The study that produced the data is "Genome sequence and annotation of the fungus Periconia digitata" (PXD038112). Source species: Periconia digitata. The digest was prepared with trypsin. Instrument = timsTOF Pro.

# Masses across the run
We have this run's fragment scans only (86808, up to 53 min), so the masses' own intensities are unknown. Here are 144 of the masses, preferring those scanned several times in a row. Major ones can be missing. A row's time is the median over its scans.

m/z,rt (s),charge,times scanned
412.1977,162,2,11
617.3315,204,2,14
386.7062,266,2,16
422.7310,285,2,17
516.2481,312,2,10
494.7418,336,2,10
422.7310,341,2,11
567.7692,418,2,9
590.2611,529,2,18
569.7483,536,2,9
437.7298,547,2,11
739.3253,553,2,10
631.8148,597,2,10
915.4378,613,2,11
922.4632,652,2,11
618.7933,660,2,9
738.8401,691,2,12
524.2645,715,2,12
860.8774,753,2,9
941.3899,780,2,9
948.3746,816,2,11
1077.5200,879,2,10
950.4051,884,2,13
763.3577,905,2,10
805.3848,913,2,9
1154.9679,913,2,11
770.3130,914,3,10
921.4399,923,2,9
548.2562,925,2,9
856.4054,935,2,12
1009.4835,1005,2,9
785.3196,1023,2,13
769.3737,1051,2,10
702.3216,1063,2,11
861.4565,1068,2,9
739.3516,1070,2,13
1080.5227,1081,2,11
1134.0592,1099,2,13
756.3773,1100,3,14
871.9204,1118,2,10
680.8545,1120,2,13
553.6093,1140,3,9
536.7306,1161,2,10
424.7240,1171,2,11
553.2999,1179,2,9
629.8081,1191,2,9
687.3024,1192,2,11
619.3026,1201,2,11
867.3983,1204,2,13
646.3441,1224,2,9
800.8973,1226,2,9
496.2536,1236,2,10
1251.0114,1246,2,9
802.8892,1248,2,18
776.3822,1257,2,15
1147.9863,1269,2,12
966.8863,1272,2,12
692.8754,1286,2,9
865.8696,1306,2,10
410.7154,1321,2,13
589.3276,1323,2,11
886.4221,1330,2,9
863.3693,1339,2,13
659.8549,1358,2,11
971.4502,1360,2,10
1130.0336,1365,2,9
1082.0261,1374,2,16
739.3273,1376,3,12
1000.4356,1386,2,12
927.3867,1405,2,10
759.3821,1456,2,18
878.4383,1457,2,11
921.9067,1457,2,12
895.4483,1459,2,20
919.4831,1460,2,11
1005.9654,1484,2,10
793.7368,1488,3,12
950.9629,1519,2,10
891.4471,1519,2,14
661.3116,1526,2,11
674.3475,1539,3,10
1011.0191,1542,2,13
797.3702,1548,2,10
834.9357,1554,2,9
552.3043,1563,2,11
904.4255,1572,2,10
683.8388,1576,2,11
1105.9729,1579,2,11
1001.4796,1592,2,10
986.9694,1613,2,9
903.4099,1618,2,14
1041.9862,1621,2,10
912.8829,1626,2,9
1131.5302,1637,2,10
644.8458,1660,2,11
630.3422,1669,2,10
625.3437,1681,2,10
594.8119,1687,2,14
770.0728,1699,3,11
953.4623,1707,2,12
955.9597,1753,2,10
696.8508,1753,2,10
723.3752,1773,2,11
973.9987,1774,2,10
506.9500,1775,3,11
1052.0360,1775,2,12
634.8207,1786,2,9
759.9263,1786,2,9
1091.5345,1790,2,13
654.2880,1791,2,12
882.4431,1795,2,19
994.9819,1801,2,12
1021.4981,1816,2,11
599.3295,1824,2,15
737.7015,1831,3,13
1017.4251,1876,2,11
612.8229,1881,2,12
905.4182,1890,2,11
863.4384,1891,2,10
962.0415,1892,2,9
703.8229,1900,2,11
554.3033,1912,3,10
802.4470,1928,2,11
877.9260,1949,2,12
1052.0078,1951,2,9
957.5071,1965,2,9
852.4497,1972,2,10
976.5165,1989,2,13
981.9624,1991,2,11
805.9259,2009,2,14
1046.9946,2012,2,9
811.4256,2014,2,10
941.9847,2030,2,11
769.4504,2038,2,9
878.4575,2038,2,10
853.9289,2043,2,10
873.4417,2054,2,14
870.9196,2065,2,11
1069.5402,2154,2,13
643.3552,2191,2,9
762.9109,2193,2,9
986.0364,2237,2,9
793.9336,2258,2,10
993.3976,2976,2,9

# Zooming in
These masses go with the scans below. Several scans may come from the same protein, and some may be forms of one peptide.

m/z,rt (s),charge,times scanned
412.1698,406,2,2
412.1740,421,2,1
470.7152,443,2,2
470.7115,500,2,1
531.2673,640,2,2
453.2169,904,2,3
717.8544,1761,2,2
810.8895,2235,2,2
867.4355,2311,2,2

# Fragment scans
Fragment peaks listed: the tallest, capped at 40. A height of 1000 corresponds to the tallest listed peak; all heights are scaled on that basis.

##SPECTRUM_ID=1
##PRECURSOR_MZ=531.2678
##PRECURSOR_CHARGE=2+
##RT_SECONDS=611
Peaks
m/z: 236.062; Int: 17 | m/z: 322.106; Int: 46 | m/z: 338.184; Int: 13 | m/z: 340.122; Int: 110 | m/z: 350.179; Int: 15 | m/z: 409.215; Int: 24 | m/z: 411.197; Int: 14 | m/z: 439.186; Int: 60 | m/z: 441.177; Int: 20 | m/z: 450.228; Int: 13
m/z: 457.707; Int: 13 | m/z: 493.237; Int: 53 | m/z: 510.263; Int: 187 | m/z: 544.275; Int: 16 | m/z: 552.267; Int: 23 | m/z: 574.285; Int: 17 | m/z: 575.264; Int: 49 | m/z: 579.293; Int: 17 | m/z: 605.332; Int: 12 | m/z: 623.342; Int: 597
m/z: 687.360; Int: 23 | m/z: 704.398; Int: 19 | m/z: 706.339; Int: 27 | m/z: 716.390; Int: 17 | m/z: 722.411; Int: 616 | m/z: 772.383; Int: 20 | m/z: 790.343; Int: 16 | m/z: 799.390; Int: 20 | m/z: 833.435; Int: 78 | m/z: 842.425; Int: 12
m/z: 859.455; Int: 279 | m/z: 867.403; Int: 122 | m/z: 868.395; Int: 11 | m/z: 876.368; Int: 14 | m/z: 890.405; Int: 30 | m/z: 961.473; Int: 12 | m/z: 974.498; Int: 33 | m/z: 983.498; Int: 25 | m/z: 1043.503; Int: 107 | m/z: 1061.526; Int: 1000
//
Suggested sequence: SDHVITAYR, secure
Source protein: Pyruvate dehydrogenase E1 component subunit alpha (PDIGIT_LOCUS7555, A0A9W4UF00)
Marked peaks: 338.184 y2 | 409.215 y3 | 510.263 y4 | 623.342 y5 | 722.411 y6 | 859.455 y7 | 974.498 y8 | 340.122 b3 | 439.186 b4 | 552.267 b5 | 493.237 y4-NH3 | 605.332 y5-H2O | 704.398 y6-H2O | 322.106 b3-H2O | 706.339 b7-H2O | 411.197 a4 | 1061.526 precursor

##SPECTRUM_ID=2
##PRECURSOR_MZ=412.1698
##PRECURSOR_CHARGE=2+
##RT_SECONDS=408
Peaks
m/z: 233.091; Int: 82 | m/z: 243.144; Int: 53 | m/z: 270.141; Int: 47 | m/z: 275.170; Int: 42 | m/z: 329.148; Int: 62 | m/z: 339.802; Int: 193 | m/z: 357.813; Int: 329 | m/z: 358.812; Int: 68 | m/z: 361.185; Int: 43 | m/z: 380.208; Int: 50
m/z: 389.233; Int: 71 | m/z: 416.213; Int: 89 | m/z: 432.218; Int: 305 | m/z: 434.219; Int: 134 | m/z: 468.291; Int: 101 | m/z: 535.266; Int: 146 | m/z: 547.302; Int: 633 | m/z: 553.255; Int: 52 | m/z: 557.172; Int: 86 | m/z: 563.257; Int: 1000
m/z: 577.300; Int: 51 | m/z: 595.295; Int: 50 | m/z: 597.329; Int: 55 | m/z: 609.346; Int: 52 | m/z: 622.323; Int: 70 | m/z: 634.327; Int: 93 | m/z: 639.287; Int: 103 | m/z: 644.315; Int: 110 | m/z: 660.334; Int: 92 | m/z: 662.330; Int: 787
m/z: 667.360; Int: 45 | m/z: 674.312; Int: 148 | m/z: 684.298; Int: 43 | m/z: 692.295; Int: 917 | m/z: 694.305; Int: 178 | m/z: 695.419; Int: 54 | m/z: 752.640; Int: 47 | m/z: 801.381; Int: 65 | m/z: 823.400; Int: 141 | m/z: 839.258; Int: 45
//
Suggested sequence: MEMAADR, favoured
Source protein: Pyruvate dehydrogenase E1 component subunit alpha (PDIGIT_LOCUS7555, A0A9W4UF00), if the peptide is right
Marked peaks: 361.185 y3 | 432.218 y4 | 563.257 y5 | 692.295 y6 | 233.091 a2

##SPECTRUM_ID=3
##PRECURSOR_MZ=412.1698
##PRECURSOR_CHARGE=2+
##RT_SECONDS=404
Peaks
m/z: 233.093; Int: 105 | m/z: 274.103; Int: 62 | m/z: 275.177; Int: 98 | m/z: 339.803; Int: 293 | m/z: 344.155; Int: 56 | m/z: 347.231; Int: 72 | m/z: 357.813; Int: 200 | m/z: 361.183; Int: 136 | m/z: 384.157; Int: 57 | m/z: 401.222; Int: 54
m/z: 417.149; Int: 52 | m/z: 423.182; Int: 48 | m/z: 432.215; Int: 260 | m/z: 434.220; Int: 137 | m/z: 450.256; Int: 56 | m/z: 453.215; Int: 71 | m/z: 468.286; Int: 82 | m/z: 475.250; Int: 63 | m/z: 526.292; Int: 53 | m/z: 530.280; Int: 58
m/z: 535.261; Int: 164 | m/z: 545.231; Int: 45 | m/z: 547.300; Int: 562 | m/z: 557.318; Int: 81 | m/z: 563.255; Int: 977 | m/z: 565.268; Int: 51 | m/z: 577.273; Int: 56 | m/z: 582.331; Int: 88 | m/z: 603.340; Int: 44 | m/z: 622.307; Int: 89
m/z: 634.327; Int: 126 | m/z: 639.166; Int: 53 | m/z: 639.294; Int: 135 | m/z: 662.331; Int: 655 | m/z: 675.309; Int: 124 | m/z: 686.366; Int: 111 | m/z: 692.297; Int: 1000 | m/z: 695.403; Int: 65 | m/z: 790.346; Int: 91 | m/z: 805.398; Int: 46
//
Suggested sequence: MEMAADR, favoured
Source protein: Pyruvate dehydrogenase E1 component subunit alpha (PDIGIT_LOCUS7555, A0A9W4UF00), if the peptide is right
Marked peaks: 361.183 y3 | 432.215 y4 | 563.255 y5 | 692.297 y6 | 344.155 y3-NH3 | 233.093 a2

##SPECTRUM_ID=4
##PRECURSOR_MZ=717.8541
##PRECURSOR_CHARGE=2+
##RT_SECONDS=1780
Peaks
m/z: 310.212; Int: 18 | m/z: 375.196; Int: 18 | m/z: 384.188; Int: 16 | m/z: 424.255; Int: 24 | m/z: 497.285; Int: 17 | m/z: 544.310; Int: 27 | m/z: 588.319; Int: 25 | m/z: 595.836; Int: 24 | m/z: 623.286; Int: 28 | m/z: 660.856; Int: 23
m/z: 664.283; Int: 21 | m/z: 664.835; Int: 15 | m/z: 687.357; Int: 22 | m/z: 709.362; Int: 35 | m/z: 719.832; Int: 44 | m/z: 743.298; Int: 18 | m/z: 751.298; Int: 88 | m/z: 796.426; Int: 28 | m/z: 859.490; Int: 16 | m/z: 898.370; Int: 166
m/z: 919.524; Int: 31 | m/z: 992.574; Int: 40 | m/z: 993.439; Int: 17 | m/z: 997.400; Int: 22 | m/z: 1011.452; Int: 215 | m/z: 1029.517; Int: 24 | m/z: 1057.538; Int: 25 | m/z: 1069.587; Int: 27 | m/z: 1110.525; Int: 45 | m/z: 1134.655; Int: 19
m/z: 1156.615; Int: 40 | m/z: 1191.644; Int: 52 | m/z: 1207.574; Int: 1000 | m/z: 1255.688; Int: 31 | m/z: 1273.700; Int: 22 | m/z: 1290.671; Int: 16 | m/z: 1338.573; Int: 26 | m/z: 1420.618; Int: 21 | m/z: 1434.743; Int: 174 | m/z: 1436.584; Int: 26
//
Suggested sequence: NLPVIFSC[+57.0215]ENNK, secure
Source protein: Pyruvate dehydrogenase E1 component subunit alpha (PDIGIT_LOCUS7555, A0A9W4UF00)
Marked peaks: 375.196 y3 | 751.298 y6 | 898.370 y7 | 1011.452 y8 | 1110.525 y9 | 1207.574 y10 | 424.255 b4 | 993.439 y8-H2O | 310.212 internal-LPV | 544.310 internal-PVIFS

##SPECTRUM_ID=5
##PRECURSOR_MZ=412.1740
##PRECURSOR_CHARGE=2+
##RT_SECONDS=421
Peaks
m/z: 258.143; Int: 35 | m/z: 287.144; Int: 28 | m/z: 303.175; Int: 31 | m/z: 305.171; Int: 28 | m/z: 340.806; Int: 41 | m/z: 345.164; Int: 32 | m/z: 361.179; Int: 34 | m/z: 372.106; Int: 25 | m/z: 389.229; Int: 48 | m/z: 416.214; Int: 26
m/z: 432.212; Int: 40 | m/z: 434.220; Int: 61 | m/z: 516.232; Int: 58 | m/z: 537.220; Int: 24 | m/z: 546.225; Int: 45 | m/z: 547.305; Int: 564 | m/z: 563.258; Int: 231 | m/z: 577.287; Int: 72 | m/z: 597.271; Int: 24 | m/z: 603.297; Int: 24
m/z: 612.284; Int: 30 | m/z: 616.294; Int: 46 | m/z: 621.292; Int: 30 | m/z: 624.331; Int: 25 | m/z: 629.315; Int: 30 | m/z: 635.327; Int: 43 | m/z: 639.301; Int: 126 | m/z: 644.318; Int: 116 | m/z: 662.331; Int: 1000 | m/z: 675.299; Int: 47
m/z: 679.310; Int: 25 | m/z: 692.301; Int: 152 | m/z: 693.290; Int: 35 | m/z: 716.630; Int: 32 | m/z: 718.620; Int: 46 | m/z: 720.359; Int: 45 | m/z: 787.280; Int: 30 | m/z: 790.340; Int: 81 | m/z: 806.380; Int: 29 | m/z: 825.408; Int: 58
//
Suggested sequence: MEMAADR, favoured
Source protein: Pyruvate dehydrogenase E1 component subunit alpha (PDIGIT_LOCUS7555, A0A9W4UF00), if the peptide is right
Marked peaks: 361.179 y3 | 432.212 y4 | 563.258 y5 | 692.301 y6 | 546.225 y5-NH3

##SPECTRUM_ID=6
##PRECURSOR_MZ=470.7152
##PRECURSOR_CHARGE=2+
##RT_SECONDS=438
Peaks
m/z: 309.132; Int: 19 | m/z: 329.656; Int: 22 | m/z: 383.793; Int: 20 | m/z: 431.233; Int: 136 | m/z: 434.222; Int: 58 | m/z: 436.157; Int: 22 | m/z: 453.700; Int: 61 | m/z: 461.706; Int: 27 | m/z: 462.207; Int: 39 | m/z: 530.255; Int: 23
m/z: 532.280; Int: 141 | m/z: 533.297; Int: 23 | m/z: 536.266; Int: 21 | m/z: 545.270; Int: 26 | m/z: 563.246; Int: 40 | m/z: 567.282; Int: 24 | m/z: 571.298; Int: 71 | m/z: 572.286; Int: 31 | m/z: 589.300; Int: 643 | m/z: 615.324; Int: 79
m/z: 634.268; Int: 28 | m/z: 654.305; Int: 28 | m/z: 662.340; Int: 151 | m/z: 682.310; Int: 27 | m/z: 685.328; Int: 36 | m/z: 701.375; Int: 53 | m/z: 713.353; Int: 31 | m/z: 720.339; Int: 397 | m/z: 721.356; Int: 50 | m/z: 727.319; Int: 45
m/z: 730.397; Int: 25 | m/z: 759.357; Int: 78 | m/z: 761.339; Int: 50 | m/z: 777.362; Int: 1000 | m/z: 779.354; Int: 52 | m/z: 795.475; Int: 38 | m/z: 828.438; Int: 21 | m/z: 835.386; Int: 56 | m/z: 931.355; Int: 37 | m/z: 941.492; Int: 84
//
Suggested sequence: YGMGTAANR, secure
Source protein: Pyruvate dehydrogenase E1 component subunit alpha (PDIGIT_LOCUS7555, A0A9W4UF00)
Marked peaks: 431.233 y4 | 532.280 y5 | 589.300 y6 | 720.339 y7 | 777.362 y8 | 759.357 y8-H2O | 461.706 precursor-H2O++ | 462.207 precursor-NH3++

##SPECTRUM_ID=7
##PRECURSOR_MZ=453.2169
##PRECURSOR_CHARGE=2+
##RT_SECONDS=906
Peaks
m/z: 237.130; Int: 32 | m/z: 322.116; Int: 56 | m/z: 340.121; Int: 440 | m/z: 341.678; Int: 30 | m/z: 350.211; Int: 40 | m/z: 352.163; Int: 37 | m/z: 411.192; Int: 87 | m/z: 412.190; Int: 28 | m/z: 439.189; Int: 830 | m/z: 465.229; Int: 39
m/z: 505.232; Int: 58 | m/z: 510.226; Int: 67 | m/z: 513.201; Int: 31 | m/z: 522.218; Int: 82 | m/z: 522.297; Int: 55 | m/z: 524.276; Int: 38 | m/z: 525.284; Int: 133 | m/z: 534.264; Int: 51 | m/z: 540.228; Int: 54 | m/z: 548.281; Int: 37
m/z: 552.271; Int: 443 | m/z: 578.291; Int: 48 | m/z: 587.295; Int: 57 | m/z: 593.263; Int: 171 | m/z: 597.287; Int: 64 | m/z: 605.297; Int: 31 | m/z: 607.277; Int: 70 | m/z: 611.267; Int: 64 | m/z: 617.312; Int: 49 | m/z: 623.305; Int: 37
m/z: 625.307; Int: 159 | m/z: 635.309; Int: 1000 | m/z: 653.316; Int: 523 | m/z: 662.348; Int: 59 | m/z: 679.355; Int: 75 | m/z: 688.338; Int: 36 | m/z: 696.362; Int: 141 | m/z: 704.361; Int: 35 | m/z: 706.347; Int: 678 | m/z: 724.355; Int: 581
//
Compared with scan 1, this peptide measures about 156.10 Da lighter. Recurring here: that scan's b3, b4 and b5.
Suggested sequence: SDHVITAY, secure
Source protein: Pyruvate dehydrogenase E1 component subunit alpha (PDIGIT_LOCUS7555, A0A9W4UF00)
Marked peaks: 340.121 b3 | 439.189 b4 | 552.271 b5 | 653.316 b6 | 724.355 b7 | 534.264 b5-H2O | 635.309 b6-H2O | 706.347 b7-H2O | 411.192 a4 | 524.276 a5 | 696.362 a7 | 237.130 internal-HV

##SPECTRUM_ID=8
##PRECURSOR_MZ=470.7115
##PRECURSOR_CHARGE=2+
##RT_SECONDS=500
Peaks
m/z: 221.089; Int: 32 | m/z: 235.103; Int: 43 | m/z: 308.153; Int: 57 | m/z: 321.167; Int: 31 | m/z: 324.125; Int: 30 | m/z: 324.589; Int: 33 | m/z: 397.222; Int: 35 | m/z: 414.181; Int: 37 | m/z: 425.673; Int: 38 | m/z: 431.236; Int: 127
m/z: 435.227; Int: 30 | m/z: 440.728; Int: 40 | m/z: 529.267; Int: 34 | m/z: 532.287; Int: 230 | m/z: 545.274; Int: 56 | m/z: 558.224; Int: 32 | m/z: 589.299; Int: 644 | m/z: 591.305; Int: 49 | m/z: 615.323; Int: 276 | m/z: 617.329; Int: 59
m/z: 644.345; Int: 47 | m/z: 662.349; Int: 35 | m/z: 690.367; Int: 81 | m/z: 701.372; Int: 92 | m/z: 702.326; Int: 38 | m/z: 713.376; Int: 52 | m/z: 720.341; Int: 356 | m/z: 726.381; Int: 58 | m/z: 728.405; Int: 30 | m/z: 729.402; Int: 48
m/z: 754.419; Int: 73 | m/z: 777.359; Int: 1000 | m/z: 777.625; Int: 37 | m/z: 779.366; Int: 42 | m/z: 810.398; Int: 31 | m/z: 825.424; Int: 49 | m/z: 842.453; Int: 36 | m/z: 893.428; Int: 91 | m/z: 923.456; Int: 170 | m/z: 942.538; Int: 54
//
The same precursor as scan 6. Shared peaks include that scan's y4, y5, y6, y7 and y8.
Suggested sequence: YGMGTAANR, secure
Source protein: Pyruvate dehydrogenase E1 component subunit alpha (PDIGIT_LOCUS7555, A0A9W4UF00)
Marked peaks: 431.236 y4 | 532.287 y5 | 589.299 y6 | 720.341 y7 | 777.359 y8 | 221.089 b2 | 702.326 y7-H2O

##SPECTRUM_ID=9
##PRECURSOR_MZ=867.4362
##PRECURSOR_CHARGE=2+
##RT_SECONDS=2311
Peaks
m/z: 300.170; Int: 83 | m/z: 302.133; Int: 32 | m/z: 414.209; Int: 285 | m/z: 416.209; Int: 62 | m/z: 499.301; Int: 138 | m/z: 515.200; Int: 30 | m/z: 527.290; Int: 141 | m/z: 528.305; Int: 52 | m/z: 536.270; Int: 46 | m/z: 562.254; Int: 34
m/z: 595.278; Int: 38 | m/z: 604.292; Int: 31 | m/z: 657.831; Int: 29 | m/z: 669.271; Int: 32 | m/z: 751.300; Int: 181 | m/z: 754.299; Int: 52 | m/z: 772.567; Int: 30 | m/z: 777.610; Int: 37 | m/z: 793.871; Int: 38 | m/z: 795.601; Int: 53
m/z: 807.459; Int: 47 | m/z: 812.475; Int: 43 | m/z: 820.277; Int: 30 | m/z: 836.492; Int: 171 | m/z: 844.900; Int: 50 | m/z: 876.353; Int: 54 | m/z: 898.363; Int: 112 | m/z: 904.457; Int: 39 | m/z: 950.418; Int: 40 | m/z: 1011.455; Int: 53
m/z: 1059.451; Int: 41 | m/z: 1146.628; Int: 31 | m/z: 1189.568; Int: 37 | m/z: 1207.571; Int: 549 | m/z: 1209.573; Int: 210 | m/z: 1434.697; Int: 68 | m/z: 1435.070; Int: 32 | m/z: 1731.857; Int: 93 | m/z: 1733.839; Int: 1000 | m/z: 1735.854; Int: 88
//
Against scan 4, the neutral mass is about 299.16 Da heavier. Shared peaks include that scan's y6, y7, y8 and y10.
Suggested sequence: LWNLPVIFSC[+57.0215]ENNK, probable
Source protein: Pyruvate dehydrogenase E1 component subunit alpha (PDIGIT_LOCUS7555, A0A9W4UF00)
Marked peaks: 751.300 y6 | 898.363 y7 | 1011.455 y8 | 1207.571 y10 | 604.292 y10++ | 1434.697 y12 | 300.170 b2 | 414.209 b3 | 527.290 b4 | 836.492 b7 | 1189.568 y10-H2O | 595.278 y10-H2O++ | 499.301 a4

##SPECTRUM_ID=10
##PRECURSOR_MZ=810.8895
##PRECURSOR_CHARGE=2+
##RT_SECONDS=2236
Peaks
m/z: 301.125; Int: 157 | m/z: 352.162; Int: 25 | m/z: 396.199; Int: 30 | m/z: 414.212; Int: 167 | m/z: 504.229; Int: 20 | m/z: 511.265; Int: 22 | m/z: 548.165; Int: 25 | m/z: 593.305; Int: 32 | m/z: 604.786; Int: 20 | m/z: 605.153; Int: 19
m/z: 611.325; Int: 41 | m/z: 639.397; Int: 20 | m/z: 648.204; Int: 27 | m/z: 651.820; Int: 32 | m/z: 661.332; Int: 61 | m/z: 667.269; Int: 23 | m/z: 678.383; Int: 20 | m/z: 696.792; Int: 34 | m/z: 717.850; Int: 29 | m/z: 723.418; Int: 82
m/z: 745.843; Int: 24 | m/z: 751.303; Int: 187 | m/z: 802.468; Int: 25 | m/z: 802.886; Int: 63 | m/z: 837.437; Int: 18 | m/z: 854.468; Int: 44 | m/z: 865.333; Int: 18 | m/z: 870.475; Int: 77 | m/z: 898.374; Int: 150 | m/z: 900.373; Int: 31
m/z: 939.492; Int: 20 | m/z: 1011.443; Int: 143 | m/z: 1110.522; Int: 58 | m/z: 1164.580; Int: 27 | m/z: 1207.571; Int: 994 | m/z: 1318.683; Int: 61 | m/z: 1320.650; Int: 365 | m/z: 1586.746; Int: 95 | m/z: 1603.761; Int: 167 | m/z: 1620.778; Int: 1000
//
Against scan 9, the neutral mass is about 113.09 Da lighter. Recurring here: scan 9's y6, y7, y8 and y10.
Suggested sequence: WNLPVIFSC[+57.0215]ENNK, secure
Source protein: Pyruvate dehydrogenase E1 component subunit alpha (PDIGIT_LOCUS7555, A0A9W4UF00)
Marked peaks: 751.303 y6 | 898.374 y7 | 1011.443 y8 | 1110.522 y9 | 1207.571 y10 | 1320.650 y11 | 717.850 y12++ | 301.125 b2 | 414.212 b3 | 511.265 b4 | 723.418 b6 | 870.475 b7 | 651.820 y11-H2O++ | 396.199 b3-H2O | 593.305 b5-NH3 | 939.492 b8-H2O | 1620.778 precursor

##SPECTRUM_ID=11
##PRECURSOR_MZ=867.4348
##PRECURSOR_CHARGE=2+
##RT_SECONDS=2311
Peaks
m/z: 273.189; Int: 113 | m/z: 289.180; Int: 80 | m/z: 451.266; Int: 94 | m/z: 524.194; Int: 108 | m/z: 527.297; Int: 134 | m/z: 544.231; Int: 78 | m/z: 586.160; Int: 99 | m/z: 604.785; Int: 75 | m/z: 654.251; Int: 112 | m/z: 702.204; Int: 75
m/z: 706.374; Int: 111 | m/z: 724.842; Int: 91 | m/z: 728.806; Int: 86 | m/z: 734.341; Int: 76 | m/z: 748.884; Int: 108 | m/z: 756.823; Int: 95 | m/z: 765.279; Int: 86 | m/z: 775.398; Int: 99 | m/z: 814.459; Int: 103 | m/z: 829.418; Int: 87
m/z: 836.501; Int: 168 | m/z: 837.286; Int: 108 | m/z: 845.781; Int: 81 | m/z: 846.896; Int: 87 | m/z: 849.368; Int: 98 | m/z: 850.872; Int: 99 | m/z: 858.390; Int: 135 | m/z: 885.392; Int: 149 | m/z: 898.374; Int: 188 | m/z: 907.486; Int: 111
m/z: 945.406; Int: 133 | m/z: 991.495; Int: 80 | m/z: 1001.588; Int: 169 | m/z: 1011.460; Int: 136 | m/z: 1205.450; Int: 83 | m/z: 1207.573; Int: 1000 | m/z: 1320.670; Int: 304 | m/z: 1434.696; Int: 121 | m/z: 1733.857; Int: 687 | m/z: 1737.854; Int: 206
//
The same precursor as scan 9 and at about the same time. The peaks in common include scan 9's b4, b7, y7, y8, y10 and y12.
Suggested sequence: LWNLPVIFSC[+57.0215]ENNK, probable
Source protein: Pyruvate dehydrogenase E1 component subunit alpha (PDIGIT_LOCUS7555, A0A9W4UF00)
Marked peaks: 898.374 y7 | 1011.460 y8 | 1207.573 y10 | 1320.670 y11 | 1434.696 y12 | 527.297 b4 | 836.501 b7 | 1733.857 precursor

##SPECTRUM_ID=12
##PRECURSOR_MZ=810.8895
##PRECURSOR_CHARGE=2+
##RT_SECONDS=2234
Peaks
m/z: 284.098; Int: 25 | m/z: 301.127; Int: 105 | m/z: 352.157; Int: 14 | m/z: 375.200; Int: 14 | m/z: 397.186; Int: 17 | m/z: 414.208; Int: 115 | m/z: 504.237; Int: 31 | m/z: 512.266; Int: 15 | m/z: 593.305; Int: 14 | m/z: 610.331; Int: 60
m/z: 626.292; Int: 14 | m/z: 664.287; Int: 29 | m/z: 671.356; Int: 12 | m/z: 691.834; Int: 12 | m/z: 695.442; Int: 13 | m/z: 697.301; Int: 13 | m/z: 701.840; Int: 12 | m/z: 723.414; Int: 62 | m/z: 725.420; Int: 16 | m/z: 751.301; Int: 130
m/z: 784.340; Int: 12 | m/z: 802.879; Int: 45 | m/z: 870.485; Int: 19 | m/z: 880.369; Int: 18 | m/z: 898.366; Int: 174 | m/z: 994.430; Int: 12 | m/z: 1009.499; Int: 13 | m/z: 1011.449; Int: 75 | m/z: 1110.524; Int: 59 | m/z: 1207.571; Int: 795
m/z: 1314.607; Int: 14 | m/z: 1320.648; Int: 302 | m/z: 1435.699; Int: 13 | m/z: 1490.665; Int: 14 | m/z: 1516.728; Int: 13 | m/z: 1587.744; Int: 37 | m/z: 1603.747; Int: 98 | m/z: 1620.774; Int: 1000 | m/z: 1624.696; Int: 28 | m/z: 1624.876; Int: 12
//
Same precursor as scan 10 and at about the same time. The peaks in common include scan 10's b6, b7, y6, y7, y8, y9, y10 and y11.
Suggested sequence: WNLPVIFSC[+57.0215]ENNK, secure
Source protein: Pyruvate dehydrogenase E1 component subunit alpha (PDIGIT_LOCUS7555, A0A9W4UF00)
Marked peaks: 375.200 y3 | 504.237 y4 | 751.301 y6 | 898.366 y7 | 1011.449 y8 | 1110.524 y9 | 1207.571 y10 | 1320.648 y11 | 301.127 b2 | 414.208 b3 | 610.331 b5 | 723.414 b6 | 870.485 b7 | 994.430 y8-NH3 | 284.098 b2-NH3 | 397.186 b3-NH3 | 593.305 b5-NH3 | 1620.774 precursor

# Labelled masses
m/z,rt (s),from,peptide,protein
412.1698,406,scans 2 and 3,MEMAADR (uncertain),"Pyruvate dehydrogenase E1 component subunit alpha (A0A9W4UF00), if the peptide is right"
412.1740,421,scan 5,MEMAADR (uncertain),"Pyruvate dehydrogenase E1 component subunit alpha (A0A9W4UF00), if the peptide is right"
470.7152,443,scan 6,YGMGTAANR,Pyruvate dehydrogenase E1 component subunit alpha (A0A9W4UF00)
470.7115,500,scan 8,YGMGTAANR,Pyruvate dehydrogenase E1 component subunit alpha (A0A9W4UF00)
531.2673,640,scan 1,SDHVITAYR,Pyruvate dehydrogenase E1 component subunit alpha (A0A9W4UF00)
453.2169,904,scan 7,SDHVITAY,Pyruvate dehydrogenase E1 component subunit alpha (A0A9W4UF00)
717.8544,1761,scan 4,NLPVIFSC[+57.0215]ENNK,Pyruvate dehydrogenase E1 component subunit alpha (A0A9W4UF00)
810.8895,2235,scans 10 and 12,WNLPVIFSC[+57.0215]ENNK,Pyruvate dehydrogenase E1 component subunit alpha (A0A9W4UF00)
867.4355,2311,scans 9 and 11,LWNLPVIFSC[+57.0215]ENNK,Pyruvate dehydrogenase E1 component subunit alpha (A0A9W4UF00)

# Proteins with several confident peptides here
- Scans 1, 4, 6, 7, 8, 9, 10, 11 and 12: 6 peptides of Pyruvate dehydrogenase E1 component subunit alpha (PDIGIT_LOCUS7555, A0A9W4UF00). These scans cover residues 124-132 and 226-248 of its 419 residues. Scans 2, 3 and 5 may belong here too.